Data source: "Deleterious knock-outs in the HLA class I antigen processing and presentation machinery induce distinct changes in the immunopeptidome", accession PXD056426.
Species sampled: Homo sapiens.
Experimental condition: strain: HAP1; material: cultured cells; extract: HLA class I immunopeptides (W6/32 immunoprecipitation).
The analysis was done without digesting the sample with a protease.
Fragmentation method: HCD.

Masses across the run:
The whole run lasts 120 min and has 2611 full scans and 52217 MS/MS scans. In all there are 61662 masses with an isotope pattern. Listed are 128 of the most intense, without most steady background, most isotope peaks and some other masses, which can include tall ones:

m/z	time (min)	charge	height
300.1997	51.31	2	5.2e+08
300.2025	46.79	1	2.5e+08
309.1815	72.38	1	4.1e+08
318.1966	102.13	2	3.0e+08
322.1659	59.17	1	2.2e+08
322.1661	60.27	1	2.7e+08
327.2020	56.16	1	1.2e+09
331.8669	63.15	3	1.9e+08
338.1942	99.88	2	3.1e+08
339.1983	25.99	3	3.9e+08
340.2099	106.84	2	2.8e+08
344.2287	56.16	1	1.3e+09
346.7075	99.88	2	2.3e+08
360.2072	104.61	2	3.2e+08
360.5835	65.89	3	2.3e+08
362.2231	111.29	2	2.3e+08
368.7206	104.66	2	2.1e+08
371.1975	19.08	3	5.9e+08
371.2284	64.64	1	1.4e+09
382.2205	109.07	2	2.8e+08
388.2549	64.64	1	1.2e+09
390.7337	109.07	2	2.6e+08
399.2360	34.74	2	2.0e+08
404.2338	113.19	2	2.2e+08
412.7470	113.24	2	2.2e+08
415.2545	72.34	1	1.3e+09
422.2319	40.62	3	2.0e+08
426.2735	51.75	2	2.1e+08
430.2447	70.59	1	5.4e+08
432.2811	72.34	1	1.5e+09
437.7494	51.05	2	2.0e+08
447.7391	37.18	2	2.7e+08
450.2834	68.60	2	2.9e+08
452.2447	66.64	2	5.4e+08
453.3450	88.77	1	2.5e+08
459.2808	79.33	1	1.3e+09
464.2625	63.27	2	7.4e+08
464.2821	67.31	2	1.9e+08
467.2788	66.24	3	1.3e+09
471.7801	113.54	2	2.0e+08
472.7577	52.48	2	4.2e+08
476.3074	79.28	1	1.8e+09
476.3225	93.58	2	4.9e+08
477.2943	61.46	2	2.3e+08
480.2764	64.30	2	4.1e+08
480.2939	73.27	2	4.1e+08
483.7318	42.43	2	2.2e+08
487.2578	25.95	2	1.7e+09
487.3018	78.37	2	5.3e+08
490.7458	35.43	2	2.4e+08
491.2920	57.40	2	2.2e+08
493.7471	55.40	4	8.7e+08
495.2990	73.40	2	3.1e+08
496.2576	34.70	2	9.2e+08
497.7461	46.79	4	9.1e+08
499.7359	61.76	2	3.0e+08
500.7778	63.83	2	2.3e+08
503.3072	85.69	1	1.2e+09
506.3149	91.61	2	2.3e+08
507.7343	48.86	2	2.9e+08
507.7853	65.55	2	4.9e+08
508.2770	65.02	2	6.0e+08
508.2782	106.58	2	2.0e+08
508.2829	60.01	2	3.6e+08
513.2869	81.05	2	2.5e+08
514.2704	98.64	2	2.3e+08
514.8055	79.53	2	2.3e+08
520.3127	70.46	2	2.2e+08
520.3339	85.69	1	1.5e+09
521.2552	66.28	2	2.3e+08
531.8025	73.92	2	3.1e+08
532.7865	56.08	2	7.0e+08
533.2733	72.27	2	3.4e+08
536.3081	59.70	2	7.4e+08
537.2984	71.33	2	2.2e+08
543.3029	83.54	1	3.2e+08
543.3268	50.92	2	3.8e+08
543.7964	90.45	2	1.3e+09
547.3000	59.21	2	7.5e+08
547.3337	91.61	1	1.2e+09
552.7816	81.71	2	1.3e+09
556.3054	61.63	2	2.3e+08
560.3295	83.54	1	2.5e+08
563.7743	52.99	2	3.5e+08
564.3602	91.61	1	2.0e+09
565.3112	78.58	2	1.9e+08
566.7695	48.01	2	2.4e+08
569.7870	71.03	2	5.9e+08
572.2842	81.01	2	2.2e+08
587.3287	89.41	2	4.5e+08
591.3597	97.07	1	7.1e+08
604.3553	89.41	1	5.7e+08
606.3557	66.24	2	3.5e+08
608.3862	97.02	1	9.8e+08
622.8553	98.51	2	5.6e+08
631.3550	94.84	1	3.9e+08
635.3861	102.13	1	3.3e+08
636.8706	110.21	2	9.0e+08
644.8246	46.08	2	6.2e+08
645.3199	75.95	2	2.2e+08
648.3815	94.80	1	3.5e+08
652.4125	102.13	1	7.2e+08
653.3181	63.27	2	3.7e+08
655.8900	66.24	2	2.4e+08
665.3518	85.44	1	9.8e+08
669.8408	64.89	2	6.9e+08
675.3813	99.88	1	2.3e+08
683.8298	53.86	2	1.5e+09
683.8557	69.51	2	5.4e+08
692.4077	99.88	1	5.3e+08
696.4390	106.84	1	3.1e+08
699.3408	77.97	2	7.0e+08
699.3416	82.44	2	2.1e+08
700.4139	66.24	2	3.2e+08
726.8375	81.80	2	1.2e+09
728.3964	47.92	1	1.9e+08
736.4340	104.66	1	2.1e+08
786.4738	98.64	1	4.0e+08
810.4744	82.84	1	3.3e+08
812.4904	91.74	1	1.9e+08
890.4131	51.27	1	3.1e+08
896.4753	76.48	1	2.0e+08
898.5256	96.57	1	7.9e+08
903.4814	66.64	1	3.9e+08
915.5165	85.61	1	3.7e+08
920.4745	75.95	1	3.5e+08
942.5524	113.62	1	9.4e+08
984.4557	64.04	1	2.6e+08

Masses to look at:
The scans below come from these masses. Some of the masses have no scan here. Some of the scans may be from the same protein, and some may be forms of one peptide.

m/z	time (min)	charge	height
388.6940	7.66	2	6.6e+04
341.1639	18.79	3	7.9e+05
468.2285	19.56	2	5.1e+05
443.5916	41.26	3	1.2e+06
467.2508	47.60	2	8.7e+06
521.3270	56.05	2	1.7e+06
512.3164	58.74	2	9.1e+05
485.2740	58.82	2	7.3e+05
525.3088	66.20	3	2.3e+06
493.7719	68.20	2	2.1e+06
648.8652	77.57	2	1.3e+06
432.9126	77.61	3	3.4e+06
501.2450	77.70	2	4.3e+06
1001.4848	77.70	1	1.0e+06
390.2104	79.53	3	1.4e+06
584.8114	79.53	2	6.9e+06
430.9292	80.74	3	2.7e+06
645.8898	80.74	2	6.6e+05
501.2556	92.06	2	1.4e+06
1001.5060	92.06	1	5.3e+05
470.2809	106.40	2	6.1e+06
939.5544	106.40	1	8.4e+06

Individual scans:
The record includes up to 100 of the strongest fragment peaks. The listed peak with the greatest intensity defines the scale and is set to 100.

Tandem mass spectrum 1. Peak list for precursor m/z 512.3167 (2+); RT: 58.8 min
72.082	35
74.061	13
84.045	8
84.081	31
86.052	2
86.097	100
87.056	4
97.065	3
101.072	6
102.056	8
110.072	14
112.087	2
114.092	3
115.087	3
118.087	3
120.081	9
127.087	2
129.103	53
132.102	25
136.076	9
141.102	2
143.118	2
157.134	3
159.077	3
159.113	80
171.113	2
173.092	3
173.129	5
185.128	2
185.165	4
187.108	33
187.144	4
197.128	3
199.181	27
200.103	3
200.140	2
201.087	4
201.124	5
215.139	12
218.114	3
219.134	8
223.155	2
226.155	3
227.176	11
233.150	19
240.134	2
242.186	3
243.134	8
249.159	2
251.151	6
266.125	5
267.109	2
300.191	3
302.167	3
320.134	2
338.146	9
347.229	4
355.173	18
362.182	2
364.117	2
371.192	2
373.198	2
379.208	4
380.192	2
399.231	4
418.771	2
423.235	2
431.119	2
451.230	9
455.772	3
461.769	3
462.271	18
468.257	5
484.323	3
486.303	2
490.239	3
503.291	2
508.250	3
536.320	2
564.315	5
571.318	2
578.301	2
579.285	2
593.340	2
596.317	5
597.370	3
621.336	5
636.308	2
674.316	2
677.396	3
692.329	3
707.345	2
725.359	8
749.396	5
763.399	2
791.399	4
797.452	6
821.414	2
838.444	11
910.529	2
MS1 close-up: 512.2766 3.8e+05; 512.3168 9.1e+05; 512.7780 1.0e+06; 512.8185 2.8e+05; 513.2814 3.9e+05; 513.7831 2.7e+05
Call: LLAEHIKSL
Match probability: 99%
Identified fragments: 84.05 -> imm E-H2O, 84.08 -> imm K-NH3, 86.10 -> imm L/I, 102.06 -> imm E, 110.07 -> imm H, 114.09 -> y1-H2O, 132.10 -> y1, 199.18 -> a2, 201.12 -> y2-H2O, 219.13 -> y2, 227.18 -> b2, 320.13 -> int. AEH-H2O, 338.15 -> int. AEH, 347.23 -> y3, 362.18 -> int. EHI-H2O, 380.19 -> int. EHI, 399.23 -> y7++, 451.23 -> int. LAEH, 455.77 -> y8++, 536.32 -> a5, 564.32 -> b5, 597.37 -> y5, 677.40 -> b6, 797.45 -> y7, 910.53 -> y8

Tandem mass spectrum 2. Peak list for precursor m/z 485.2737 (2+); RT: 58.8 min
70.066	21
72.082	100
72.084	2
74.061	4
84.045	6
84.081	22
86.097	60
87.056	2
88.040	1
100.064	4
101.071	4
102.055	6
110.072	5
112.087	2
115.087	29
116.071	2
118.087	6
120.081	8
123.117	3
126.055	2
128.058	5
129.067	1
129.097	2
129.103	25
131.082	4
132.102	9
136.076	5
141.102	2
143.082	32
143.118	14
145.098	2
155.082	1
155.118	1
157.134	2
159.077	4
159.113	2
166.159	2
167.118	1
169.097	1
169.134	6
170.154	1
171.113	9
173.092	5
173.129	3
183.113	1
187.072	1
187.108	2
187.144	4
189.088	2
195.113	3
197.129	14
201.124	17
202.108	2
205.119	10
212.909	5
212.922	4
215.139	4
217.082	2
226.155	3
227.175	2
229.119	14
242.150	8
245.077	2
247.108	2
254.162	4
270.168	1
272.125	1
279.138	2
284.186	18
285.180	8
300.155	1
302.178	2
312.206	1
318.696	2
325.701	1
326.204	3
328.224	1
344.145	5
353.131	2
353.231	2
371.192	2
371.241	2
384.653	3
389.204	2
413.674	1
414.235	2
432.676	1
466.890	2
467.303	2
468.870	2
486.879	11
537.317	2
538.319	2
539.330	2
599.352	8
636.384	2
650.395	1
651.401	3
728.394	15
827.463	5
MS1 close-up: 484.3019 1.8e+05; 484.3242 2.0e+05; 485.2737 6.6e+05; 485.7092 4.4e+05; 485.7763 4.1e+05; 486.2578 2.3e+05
Call: no confident match

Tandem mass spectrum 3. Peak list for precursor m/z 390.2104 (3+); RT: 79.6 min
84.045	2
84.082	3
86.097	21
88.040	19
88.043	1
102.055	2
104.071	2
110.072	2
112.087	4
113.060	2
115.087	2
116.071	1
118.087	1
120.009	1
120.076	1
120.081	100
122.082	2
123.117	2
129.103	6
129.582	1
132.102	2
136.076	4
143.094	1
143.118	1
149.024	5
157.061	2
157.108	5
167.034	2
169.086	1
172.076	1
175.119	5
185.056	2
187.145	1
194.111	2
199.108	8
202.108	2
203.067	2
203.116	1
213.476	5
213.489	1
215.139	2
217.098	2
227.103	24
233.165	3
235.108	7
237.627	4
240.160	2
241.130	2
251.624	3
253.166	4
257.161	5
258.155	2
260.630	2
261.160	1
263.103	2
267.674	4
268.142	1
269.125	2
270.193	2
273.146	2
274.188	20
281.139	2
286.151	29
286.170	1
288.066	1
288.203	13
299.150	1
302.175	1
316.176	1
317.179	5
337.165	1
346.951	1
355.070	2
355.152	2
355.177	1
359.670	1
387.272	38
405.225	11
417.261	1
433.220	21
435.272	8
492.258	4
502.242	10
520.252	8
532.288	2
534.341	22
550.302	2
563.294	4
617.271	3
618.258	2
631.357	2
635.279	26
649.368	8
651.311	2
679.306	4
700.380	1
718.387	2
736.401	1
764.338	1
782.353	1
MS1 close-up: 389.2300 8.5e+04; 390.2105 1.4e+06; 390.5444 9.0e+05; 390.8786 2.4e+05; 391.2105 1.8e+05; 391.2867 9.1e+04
Call: REFSDFIRV
Match probability: 99%
Identified fragments: 84.05 -> imm E-H2O, 86.10 -> imm L/I, 88.04 -> imm D, 102.06 -> imm E, 112.09 -> imm R-NH3, 118.09 -> y1, 120.08 -> imm F, 185.06 -> int. SD-H2O, 203.07 -> int. SD, 217.10 -> int. FS-H2O, 233.17 -> int. FI-CO, 235.11 -> int. FS, 251.62 -> b4-H2O++, 257.16 -> y2-NH3, 258.16 -> a2, 260.63 -> b4++, 261.16 -> int. FI, 263.10 -> int. DF, 267.67 -> y4++, 268.14 -> b2-H2O, 269.13 -> b2-NH3, 270.19 -> int. IR, 274.19 -> y2, 286.15 -> b2, 387.27 -> y3, 405.23 -> a3, 417.26 -> int. FIR, 433.22 -> b3, 492.26 -> a4, 502.24 -> b4-H2O, 520.25 -> b4, 532.29 -> int. DFIR, 534.34 -> y4, 617.27 -> b5-H2O, 618.26 -> b5-NH3, 631.36 -> y5-H2O, 635.28 -> b5, 649.37 -> y5, 718.39 -> y6-H2O, 736.40 -> y6, 764.34 -> b6-H2O, 782.35 -> b6

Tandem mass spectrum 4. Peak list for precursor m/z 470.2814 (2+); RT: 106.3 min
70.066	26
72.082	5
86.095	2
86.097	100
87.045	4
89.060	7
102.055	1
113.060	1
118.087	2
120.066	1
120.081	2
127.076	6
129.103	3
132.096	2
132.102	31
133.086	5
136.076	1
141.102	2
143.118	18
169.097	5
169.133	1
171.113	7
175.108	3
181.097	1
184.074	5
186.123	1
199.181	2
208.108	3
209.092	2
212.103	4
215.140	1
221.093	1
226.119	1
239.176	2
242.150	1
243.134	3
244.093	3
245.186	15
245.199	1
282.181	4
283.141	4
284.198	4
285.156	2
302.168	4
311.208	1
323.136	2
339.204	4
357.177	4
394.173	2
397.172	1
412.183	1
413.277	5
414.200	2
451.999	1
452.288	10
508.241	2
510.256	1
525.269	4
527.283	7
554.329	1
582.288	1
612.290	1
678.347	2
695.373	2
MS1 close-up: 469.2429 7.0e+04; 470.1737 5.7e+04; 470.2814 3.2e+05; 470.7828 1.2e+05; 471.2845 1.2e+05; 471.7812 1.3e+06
Call: GLIENPALL
Match probability: 95%
Identified fragments: 70.07 -> imm P, 86.10 -> imm L/I, 102.06 -> imm E, 132.10 -> y1, 141.10 -> int. PA-CO, 143.12 -> a2, 169.10 -> int. PA, 171.11 -> b2, 212.10 -> int. NP, 215.14 -> int. IE-CO, 243.13 -> int. IE, 244.09 -> int. EN, 245.19 -> y2, 282.18 -> int. PAL, 283.14 -> int. NPA, 284.20 -> b3, 357.18 -> int. IEN, 412.18 -> int. ENPA, 413.28 -> y4, 510.26 -> b5-NH3, 527.28 -> b5, 678.35 -> b7-NH3, 695.37 -> b7

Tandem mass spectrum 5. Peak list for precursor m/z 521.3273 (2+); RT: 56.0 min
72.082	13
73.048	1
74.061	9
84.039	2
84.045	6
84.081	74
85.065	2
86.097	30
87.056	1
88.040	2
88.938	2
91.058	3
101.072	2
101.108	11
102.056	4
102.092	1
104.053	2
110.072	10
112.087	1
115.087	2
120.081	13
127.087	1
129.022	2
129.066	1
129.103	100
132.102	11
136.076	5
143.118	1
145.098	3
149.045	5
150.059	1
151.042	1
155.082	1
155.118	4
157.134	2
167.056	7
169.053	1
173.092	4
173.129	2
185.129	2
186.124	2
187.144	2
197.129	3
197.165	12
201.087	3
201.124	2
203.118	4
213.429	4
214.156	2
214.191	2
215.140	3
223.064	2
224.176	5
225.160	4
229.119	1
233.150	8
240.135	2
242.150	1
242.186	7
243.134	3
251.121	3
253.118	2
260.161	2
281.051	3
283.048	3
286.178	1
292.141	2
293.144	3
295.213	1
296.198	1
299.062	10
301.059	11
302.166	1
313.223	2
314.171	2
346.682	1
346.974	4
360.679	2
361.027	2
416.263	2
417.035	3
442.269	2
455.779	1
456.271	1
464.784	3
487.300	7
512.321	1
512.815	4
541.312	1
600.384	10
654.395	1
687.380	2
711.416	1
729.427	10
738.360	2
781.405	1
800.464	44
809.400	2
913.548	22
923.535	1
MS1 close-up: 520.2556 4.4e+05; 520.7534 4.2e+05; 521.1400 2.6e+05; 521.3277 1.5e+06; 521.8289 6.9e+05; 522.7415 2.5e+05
Call: KLAELARQL
Match probability: 99%
Identified fragments: 84.05 -> imm E-H2O, 84.08 -> imm K-NH3, 86.10 -> imm L/I, 101.07 -> imm Q, 101.11 -> a1, 102.06 -> imm E, 112.09 -> imm R-NH3, 132.10 -> y1, 214.19 -> a2, 224.18 -> b2-H2O, 225.16 -> b2-NH3, 242.15 -> y2-H2O, 242.19 -> b2, 243.13 -> y2-NH3, 260.16 -> y2, 295.21 -> b3-H2O, 296.20 -> b3-NH3, 313.22 -> b3, 314.17 -> int. LAE, 416.26 -> y3, 442.27 -> b4, 455.78 -> b8++, 487.30 -> y4, 512.32 -> precursor-H2O++, 512.82 -> precursor-NH3++, 600.38 -> y5, 711.42 -> y6-H2O, 729.43 -> y6, 800.46 -> y7, 913.55 -> y8

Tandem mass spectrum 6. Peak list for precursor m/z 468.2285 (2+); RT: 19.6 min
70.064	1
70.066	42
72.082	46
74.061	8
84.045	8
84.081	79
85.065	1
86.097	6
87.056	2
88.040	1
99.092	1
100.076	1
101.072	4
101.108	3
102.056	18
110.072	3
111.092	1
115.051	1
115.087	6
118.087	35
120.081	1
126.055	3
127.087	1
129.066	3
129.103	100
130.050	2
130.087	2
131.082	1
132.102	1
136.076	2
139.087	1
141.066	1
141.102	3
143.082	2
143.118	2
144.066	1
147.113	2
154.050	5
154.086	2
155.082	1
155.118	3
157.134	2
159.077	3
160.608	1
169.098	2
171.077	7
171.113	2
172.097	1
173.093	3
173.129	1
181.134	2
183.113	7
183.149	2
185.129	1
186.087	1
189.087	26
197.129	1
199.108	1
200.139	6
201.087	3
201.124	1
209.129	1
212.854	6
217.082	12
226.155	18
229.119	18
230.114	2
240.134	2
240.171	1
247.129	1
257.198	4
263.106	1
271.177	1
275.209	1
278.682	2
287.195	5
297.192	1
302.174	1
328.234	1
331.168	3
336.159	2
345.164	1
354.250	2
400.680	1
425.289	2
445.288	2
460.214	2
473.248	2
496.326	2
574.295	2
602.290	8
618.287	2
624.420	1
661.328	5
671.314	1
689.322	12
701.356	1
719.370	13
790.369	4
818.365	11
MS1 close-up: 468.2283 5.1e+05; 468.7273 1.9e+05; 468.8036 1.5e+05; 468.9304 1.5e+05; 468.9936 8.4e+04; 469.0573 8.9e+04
Call: SETRQSEV
Match probability: 35%
Alternative assignments: SESRTGAEV (prob. 25%)
Identified fragments, taking the likeliest candidate: 72.08 -> imm V, 74.06 -> imm T, 84.05 -> imm E-H2O, 100.08 -> y1-H2O, 101.07 -> imm Q, 102.06 -> imm E, 118.09 -> y1, 189.09 -> a2, 217.08 -> b2, 229.12 -> y2-H2O, 247.13 -> y2, 336.16 -> b6-H2O++, 345.16 -> b6++, 400.68 -> b7-H2O++, 473.25 -> int. TRQS, 574.30 -> a5, 602.29 -> b5, 661.33 -> a6, 671.31 -> b6-H2O, 689.32 -> b6, 701.36 -> y6-H2O, 719.37 -> y6, 790.37 -> a7, 818.37 -> b7

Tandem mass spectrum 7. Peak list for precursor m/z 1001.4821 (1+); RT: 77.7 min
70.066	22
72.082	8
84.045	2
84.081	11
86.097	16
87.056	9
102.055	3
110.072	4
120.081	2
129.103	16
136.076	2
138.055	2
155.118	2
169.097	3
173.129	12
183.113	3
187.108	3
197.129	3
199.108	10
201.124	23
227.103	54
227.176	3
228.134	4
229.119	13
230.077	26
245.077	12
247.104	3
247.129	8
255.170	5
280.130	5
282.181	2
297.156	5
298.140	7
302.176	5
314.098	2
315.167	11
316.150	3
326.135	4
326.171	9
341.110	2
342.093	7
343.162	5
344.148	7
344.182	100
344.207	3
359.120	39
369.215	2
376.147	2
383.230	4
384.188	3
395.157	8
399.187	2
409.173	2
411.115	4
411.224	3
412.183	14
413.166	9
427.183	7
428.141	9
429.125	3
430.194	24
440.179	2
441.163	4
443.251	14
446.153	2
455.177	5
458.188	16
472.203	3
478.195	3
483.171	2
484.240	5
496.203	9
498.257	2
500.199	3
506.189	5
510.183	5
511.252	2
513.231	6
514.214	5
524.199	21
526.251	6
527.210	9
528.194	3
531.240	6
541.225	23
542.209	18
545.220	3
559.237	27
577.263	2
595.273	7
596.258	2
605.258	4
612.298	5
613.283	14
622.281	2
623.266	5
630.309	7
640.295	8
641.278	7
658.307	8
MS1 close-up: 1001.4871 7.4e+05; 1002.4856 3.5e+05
Call: SLNDEVPEV
Match probability: 99%
Identified fragments: 70.07 -> imm P, 72.08 -> imm V, 84.05 -> imm E-H2O, 86.10 -> imm L/I, 87.06 -> imm N, 102.06 -> imm E, 173.13 -> a2, 197.13 -> int. VP, 199.11 -> int. PE-CO, 201.12 -> b2, 227.10 -> int. PE, 228.13 -> int. LN, 229.12 -> y2-H2O, 230.08 -> int. ND, 245.08 -> int. DE, 247.13 -> y2, 315.17 -> b3, 326.14 -> int. DEV-H2O, 326.17 -> y3-H2O, 341.11 -> int. NDE-H2O, 343.16 -> int. LND, 344.15 -> int. DEV, 344.18 -> y3, 359.12 -> int. NDE, 412.18 -> b4-H2O, 413.17 -> b4-NH3, 430.19 -> b4, 443.25 -> y4, 458.19 -> int. NDEV, 472.20 -> int. LNDE, 531.24 -> a5, 541.23 -> b5-H2O, 542.21 -> b5-NH3, 559.24 -> b5, 630.31 -> a6, 640.30 -> b6-H2O, 641.28 -> b6-NH3, 658.31 -> b6

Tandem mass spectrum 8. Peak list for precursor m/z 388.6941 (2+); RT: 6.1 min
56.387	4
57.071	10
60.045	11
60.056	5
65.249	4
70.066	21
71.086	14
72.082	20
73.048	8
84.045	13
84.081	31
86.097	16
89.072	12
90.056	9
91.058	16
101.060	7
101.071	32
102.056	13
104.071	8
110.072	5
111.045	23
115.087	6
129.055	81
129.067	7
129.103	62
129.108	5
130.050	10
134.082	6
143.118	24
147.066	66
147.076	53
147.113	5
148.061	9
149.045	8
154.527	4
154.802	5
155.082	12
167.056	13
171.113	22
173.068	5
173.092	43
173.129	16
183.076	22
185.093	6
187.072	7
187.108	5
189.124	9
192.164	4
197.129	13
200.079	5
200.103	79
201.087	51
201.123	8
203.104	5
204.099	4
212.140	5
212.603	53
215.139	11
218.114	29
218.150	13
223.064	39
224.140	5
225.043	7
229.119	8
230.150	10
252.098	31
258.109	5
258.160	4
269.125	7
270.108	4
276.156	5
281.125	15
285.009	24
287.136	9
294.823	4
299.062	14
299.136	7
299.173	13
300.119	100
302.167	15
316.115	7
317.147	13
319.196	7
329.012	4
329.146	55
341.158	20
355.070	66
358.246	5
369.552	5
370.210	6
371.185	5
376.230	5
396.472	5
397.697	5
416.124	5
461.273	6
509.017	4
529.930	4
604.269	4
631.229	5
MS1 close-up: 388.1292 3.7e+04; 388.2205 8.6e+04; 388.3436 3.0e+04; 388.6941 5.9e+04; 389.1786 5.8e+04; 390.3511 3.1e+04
Call: unknown

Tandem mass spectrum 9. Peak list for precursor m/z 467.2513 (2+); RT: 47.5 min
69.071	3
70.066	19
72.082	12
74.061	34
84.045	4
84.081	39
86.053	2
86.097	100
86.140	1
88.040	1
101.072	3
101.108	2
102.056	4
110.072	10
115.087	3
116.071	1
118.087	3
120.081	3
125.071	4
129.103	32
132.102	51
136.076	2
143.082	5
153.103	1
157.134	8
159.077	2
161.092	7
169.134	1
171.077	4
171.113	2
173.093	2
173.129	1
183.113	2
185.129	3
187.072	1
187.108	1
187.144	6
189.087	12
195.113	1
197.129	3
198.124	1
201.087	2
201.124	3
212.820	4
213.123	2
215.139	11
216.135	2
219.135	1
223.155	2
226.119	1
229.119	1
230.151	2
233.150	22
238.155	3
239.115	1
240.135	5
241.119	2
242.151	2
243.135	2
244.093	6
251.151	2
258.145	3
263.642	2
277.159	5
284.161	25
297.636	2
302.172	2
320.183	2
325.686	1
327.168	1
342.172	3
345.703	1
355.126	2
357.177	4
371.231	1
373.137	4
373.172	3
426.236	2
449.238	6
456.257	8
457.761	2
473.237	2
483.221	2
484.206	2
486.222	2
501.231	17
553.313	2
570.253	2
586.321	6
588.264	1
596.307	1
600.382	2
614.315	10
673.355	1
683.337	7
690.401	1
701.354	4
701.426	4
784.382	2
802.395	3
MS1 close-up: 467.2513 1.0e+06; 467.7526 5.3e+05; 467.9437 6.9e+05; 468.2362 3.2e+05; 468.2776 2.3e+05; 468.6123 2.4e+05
Call: KEDGAISTI
Match probability: 95%
Identified fragments: 74.06 -> imm T, 84.05 -> imm E-H2O, 84.08 -> imm K-NH3, 86.10 -> imm L/I, 88.04 -> imm D, 101.11 -> a1, 102.06 -> imm E, 132.10 -> y1, 157.13 -> int. AI-CO, 161.09 -> int. ST-CO, 171.08 -> int. ST-H2O, 173.13 -> int. IS-CO, 183.11 -> int. IS-H2O, 185.13 -> int. AI, 189.09 -> int. ST, 201.12 -> int. IS, 215.14 -> y2-H2O, 230.15 -> a2, 233.15 -> y2, 240.14 -> b2-H2O, 241.12 -> b2-NH3, 242.15 -> int. GAI, 244.09 -> int. DGA, 258.15 -> b2, 302.17 -> y3-H2O, 320.18 -> y3, 342.17 -> b7-H2O++, 357.18 -> int. DGAI, 373.14 -> int. EDGA, 373.17 -> b3, 473.24 -> a5, 483.22 -> b5-H2O, 484.21 -> b5-NH3, 501.23 -> b5, 586.32 -> a6, 596.31 -> b6-H2O, 614.32 -> b6, 673.36 -> a7, 683.34 -> b7-H2O, 701.35 -> b7, 784.38 -> b8-H2O, 802.40 -> b8

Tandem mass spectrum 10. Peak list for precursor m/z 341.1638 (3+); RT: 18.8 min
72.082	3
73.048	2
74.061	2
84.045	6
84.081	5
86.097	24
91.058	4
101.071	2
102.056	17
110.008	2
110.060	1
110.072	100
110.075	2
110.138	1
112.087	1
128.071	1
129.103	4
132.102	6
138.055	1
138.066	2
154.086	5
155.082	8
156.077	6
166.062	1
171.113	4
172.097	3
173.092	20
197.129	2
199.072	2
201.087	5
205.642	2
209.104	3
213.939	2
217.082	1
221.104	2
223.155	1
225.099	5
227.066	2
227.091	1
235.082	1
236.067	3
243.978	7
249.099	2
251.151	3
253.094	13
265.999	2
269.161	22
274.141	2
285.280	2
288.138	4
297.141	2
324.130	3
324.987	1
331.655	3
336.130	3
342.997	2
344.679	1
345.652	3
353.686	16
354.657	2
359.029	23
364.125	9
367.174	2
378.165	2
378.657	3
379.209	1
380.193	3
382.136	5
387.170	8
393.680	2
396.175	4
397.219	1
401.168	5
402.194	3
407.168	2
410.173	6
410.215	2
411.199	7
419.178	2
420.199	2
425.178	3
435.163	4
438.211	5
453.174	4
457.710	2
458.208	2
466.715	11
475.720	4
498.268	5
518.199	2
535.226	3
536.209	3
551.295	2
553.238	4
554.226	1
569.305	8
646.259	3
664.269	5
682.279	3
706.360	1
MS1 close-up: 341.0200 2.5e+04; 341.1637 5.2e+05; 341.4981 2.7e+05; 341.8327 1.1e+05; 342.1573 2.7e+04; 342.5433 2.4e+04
Call: AEDHATQHL
Match probability: 99%
Identified fragments: 74.06 -> imm T, 84.05 -> imm E-H2O, 86.10 -> imm L/I, 101.07 -> imm Q, 102.06 -> imm E, 110.07 -> imm H, 132.10 -> y1, 173.09 -> a2, 201.09 -> b2, 209.10 -> int. HA, 225.10 -> int. DH-CO, 227.09 -> b4++, 251.15 -> y2-H2O, 253.09 -> int. DH, 269.16 -> y2, 324.13 -> int. DHA, 344.68 -> y6-H2O++, 353.69 -> y6++, 364.13 -> int. EDH-H2O, 367.17 -> int. TQH, 379.21 -> y3-H2O, 380.19 -> y3-NH3, 382.14 -> int. EDH, 397.22 -> y3, 402.19 -> y7-H2O++, 411.20 -> y7++, 425.18 -> a4, 435.16 -> b4-H2O, 438.21 -> int. HATQ, 453.17 -> b4, 466.72 -> y8-H2O++, 475.72 -> y8++, 498.27 -> y4, 551.30 -> y5-H2O, 569.31 -> y5, 706.36 -> y6

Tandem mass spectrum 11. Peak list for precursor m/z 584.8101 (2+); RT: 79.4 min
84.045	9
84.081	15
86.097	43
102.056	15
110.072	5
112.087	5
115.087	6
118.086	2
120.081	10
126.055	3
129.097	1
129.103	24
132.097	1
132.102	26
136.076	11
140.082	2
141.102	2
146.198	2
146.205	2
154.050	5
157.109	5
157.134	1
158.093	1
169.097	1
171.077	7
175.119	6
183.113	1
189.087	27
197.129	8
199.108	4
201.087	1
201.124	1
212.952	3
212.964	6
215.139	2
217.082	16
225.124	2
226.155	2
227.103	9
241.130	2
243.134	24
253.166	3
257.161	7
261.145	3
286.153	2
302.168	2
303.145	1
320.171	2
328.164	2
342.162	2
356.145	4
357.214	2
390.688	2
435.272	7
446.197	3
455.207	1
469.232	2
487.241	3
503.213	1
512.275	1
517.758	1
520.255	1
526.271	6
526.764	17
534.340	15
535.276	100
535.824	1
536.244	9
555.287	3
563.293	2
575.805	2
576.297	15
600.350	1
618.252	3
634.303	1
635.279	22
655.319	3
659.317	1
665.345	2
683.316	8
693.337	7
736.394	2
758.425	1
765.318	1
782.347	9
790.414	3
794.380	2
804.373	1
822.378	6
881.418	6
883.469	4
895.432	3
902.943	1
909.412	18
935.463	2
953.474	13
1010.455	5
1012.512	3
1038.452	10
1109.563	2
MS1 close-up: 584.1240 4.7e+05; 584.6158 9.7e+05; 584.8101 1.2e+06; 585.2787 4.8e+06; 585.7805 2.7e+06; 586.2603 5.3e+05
The same neutral mass as scan 3, in a different charge state and at about the same time. Shared peaks include scan 3's b2, b4, b5, b6, y1, y4 and y6.
Call: REFSDFIRV
Match probability: 99%
Identified fragments: 84.05 -> imm E-H2O, 86.10 -> imm L/I, 102.06 -> imm E, 112.09 -> imm R-NH3, 118.09 -> y1, 120.08 -> imm F, 257.16 -> y2-NH3, 286.15 -> b2, 517.76 -> b8-NH3++, 520.26 -> b4, 526.27 -> b8++, 534.34 -> y4, 575.81 -> precursor-H2O++, 576.30 -> precursor-NH3++, 618.25 -> b5-NH3, 635.28 -> b5, 736.39 -> y6, 765.32 -> b6-NH3, 782.35 -> b6, 883.47 -> y7, 895.43 -> b7, 1012.51 -> y8
Likely also present: SEYRFPEEL, 2+, precursor 585.28. Ions: 132.10 -> y1, 217.08 -> b2, 261.15 -> y2, 487.24 -> y4, 536.24 -> b4, 683.32 -> b5, 790.41 -> y6, 909.41 -> b7, 953.47 -> y7, 1038.45 -> b8

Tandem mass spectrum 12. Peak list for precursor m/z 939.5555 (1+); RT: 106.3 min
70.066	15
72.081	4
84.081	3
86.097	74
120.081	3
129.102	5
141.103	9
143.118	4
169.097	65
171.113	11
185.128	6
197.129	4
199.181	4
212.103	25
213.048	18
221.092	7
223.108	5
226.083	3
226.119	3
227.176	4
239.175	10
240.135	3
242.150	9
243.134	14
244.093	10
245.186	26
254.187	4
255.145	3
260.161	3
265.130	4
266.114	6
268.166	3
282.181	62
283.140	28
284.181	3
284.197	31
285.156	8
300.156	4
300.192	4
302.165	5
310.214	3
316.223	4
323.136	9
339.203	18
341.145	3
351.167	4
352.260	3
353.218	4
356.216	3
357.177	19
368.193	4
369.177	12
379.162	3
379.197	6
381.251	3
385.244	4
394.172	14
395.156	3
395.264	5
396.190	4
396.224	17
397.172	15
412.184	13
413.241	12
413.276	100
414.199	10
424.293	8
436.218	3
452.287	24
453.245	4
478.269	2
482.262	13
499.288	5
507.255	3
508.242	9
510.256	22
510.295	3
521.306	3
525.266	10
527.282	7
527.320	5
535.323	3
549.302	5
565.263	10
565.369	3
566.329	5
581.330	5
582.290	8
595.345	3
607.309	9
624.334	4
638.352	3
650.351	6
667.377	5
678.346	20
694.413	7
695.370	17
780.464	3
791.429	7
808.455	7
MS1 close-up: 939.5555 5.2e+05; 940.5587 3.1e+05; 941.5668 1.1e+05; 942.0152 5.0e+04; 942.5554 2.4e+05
Same neutral mass as scan 4, at another charge and at about the same time. Shared peaks include that scan's b2, b3, b5, b7, y2 and y4.
Call: GLIENPALL
Match probability: 99%
Identified fragments: 70.07 -> imm P, 86.10 -> imm L/I, 143.12 -> a2, 171.11 -> b2, 227.18 -> y2-H2O, 245.19 -> y2, 282.18 -> int. PAL, 283.14 -> int. NPA, 284.20 -> b3, 316.22 -> y3, 323.14 -> int. ENP-H2O, 341.15 -> int. ENP, 356.22 -> int. LIE, 357.18 -> int. IEN, 385.24 -> a4, 395.26 -> y4-H2O, 396.22 -> int. NPAL, 412.18 -> int. ENPA, 413.24 -> b4, 413.28 -> y4, 499.29 -> a5, 510.26 -> b5-NH3, 510.30 -> y5-NH3, 527.28 -> b5, 527.32 -> y5, 607.31 -> b6-NH3, 624.33 -> b6, 638.35 -> y6-H2O, 667.38 -> a7, 678.35 -> b7-NH3, 695.37 -> b7, 780.46 -> a8, 791.43 -> b8-NH3, 808.46 -> b8

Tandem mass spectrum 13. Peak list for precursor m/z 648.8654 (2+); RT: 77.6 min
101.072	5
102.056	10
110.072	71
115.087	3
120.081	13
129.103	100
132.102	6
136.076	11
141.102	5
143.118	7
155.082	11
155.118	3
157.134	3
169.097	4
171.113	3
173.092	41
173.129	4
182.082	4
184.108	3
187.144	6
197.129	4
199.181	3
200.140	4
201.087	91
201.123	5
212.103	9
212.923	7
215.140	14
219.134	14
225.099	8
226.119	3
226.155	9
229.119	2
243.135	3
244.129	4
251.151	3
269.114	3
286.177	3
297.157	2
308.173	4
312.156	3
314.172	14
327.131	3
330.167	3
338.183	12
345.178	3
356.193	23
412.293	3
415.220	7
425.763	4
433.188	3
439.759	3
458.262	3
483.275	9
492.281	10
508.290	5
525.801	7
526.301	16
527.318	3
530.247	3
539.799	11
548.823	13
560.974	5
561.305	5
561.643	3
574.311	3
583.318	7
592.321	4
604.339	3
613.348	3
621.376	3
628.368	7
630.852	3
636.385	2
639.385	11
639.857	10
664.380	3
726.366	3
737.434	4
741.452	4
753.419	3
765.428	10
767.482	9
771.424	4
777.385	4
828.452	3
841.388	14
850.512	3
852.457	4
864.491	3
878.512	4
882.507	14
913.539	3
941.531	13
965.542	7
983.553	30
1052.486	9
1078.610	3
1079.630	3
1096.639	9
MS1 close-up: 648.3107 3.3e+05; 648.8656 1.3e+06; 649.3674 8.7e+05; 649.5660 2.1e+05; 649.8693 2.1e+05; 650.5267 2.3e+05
Call: AEITDKLGLHSL
Match probability: 99%
Identified fragments: 102.06 -> imm E, 110.07 -> imm H, 132.10 -> y1, 143.12 -> int. LG-CO, 171.11 -> int. LG, 173.09 -> a2, 187.14 -> int. IT-CO, 197.13 -> int. IT-H2O, 201.09 -> b2, 201.12 -> y2-H2O, 215.14 -> int. IT, 219.13 -> y2, 225.10 -> int. HS, 243.14 -> int. EI, 244.13 -> int. DK, 251.15 -> int. LH, 286.18 -> a3, 308.17 -> int. GLH, 312.16 -> int. ITD-H2O, 314.17 -> b3, 330.17 -> int. ITD, 338.18 -> y3-H2O, 345.18 -> int. TDK, 356.19 -> y3, 412.29 -> int. KLGL, 415.22 -> b4, 458.26 -> int. ITDK, 483.28 -> y9-H2O++, 492.28 -> y9++, 508.29 -> y5-H2O, 526.30 -> y5, 530.25 -> b5, 539.80 -> b10++, 548.82 -> y10++, 574.31 -> b11-H2O++, 583.32 -> b11++, 604.34 -> y11-H2O++, 613.35 -> y11++, 621.38 -> y6-H2O, 639.39 -> y6, 639.86 -> precursor-H2O++, 753.42 -> b7-H2O, 767.48 -> y7, 771.42 -> b7, 828.45 -> b8, 864.49 -> y8-H2O, 882.51 -> y8, 913.54 -> a9, 941.53 -> b9, 965.54 -> y9-H2O, 983.55 -> y9, 1096.64 -> y10

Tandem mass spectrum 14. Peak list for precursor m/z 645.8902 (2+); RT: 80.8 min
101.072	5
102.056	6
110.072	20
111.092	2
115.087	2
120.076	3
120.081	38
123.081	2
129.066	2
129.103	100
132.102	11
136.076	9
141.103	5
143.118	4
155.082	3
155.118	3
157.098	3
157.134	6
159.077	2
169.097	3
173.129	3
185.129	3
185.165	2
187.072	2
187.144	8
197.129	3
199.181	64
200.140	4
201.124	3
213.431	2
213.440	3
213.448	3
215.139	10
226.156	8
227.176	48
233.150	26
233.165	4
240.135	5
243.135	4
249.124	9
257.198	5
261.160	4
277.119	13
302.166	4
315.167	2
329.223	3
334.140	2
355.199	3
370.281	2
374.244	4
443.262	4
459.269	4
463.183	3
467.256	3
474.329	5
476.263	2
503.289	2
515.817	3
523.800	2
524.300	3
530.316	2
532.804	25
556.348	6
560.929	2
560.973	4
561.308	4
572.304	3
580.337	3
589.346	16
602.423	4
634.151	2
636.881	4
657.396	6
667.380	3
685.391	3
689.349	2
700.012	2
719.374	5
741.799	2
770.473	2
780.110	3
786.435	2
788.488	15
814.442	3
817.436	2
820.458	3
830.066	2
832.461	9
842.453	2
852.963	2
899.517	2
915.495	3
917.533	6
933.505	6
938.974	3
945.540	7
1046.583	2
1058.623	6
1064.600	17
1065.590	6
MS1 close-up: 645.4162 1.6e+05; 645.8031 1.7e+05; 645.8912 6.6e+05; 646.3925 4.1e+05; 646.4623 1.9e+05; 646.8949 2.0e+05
Call: LLFEGEKKITI
Match probability: 99%
Identified fragments: 102.06 -> imm E, 120.08 -> imm F, 132.10 -> y1, 159.08 -> int. EG-CO, 187.07 -> int. EG, 199.18 -> a2, 215.14 -> y2-H2O, 227.18 -> b2, 233.15 -> y2, 233.17 -> int. LF-CO, 249.12 -> int. FE-CO, 257.20 -> int. KK, 261.16 -> int. LF, 277.12 -> int. FE, 315.17 -> int. GEK, 334.14 -> int. FEG, 370.28 -> int. KKI, 374.24 -> b3, 443.26 -> int. GEKK, 459.27 -> y8++, 463.18 -> int. FEGE, 474.33 -> y4, 503.29 -> b4, 523.80 -> y9-H2O++, 532.80 -> y9++, 580.34 -> b10++, 589.35 -> y10++, 602.42 -> y5, 636.88 -> precursor-H2O++, 689.35 -> b6, 770.47 -> y7-H2O, 788.49 -> y7, 899.52 -> y8-H2O, 917.53 -> y8, 945.54 -> b8, 1046.58 -> y9-H2O, 1058.62 -> b9, 1064.60 -> y9

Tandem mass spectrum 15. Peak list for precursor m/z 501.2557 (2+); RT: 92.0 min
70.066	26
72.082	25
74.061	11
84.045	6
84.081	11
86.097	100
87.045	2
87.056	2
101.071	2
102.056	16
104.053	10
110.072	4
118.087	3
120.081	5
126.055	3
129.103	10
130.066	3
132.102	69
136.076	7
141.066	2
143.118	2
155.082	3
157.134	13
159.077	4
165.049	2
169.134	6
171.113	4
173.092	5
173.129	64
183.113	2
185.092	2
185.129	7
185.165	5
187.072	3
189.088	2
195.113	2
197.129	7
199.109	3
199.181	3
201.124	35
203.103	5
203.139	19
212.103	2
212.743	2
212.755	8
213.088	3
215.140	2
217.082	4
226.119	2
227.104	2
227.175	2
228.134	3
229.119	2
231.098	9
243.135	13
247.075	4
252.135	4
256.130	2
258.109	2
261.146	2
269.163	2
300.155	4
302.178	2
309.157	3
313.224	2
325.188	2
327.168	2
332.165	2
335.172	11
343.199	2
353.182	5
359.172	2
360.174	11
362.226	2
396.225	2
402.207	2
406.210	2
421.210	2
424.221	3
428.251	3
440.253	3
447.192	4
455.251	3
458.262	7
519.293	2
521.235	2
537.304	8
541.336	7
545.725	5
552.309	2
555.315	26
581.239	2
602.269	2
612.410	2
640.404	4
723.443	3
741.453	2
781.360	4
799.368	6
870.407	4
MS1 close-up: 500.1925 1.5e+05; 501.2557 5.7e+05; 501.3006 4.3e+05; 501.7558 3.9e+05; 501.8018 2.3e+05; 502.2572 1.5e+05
Call: SLMDPPGTAL
Match probability: 99%
Identified fragments: 70.07 -> imm P, 74.06 -> imm T, 86.10 -> imm L/I, 104.05 -> imm M, 132.10 -> y1, 141.07 -> int. GT-H2O, 155.08 -> int. PG, 159.08 -> int. GT, 173.09 -> int. TA, 173.13 -> a2, 183.11 -> b2-H2O, 185.09 -> int. DP-CO, 185.13 -> y2-H2O, 195.11 -> int. PP, 201.12 -> b2, 203.14 -> y2, 213.09 -> int. DP, 247.08 -> int. MD, 252.14 -> int. PPG, 256.13 -> int. PGT, 327.17 -> int. PGTA, 332.17 -> b3, 343.20 -> y4-H2O, 353.18 -> int. PPGT, 424.22 -> int. PPGTA, 440.25 -> y5-H2O, 447.19 -> b4, 458.26 -> y5, 537.30 -> y6-H2O, 555.32 -> y6, 781.36 -> b8-H2O, 799.37 -> b8, 870.41 -> b9

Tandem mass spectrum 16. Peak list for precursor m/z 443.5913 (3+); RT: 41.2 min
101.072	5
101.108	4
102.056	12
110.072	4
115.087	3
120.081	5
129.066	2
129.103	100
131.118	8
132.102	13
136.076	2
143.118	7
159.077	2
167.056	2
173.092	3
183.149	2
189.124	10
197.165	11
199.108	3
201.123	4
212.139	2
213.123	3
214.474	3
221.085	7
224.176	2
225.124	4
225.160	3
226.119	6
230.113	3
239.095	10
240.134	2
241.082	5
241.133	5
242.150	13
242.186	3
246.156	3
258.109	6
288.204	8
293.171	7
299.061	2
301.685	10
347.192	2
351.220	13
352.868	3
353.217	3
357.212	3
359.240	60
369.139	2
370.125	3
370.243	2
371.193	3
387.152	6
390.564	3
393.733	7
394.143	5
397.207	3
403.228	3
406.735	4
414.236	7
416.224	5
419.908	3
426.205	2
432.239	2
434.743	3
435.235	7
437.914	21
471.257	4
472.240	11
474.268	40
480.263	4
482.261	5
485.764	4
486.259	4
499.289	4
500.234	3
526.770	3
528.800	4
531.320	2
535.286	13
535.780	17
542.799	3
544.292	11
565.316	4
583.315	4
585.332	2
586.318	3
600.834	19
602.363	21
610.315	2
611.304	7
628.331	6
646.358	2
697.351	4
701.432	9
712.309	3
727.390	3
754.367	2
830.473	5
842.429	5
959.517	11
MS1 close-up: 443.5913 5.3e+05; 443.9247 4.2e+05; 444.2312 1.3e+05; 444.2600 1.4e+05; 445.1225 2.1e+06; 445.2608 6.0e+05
Call: KLQEEVKDLRA
Match probability: 99%
Identified fragments: 101.07 -> imm Q, 101.11 -> a1, 102.06 -> imm E, 224.18 -> b2-H2O, 225.16 -> b2-NH3, 230.11 -> int. QE-CO, 242.15 -> int. LQ, 242.19 -> b2, 246.16 -> y2, 258.11 -> int. QE, 293.17 -> y5-NH3++, 301.69 -> y5++, 351.22 -> y6++, 353.22 -> b3-NH3, 357.21 -> int. EVK, 359.24 -> y3, 369.14 -> int. QEE-H2O, 370.24 -> b3, 371.19 -> int. LQE, 387.15 -> int. QEE, 406.74 -> y7-H2O++, 437.91 -> precursor-NH3+++, 471.26 -> y8-H2O++, 472.24 -> int. EVKD, 474.27 -> y4, 480.26 -> y8++, 482.26 -> b4-NH3, 485.76 -> b8++, 486.26 -> int. EEVK, 499.29 -> b4, 500.23 -> int. LQEE, 535.29 -> y9-H2O++, 535.78 -> y9-NH3++, 544.29 -> y9++, 585.33 -> y5-NH3, 600.83 -> y10++, 602.36 -> y5, 610.32 -> b5-H2O, 611.30 -> b5-NH3, 628.33 -> b5, 701.43 -> y6, 830.47 -> y7, 959.52 -> y8

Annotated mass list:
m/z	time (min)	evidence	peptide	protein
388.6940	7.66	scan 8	unknown	-
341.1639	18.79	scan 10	AEDHATQHL	DNAAF5
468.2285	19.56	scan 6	SETRQSEV (only a guess)	-
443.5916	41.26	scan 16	KLQEEVKDLRA	PAPOLA (or a close relative)
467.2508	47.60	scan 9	KEDGAISTI	CCT8
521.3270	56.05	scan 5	KLAELARQL	HAUS7
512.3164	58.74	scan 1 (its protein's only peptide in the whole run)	LLAEHIKSL	INTS3 (rests on one peptide)
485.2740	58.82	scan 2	unknown	-
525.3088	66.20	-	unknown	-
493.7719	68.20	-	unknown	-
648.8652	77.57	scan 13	AEITDKLGLHSL	ARF1 (or a close relative)
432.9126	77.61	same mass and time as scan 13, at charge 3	AEITDKLGLHSL	ARF1 (or a close relative)
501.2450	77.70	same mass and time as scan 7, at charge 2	SLNDEVPEV	DNAAF5
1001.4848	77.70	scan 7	SLNDEVPEV	DNAAF5
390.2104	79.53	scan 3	REFSDFIRV	SMCHD1
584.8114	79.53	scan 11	REFSDFIRV	SMCHD1
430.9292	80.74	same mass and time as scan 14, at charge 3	LLFEGEKKITI	POLR2J
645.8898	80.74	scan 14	LLFEGEKKITI	POLR2J
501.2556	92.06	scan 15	SLMDPPGTAL	MED24
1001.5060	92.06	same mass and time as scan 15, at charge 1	SLMDPPGTAL	MED24
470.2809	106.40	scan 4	GLIENPALL	NDUFB4
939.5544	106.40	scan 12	GLIENPALL	NDUFB4

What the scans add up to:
- Scans 7 and 10: 2 peptides of Dynein axonemal assembly factor 5 (DNAAF5, Q86Y56). These scans cover residues 293-301 and 390-398 of its 855 residues.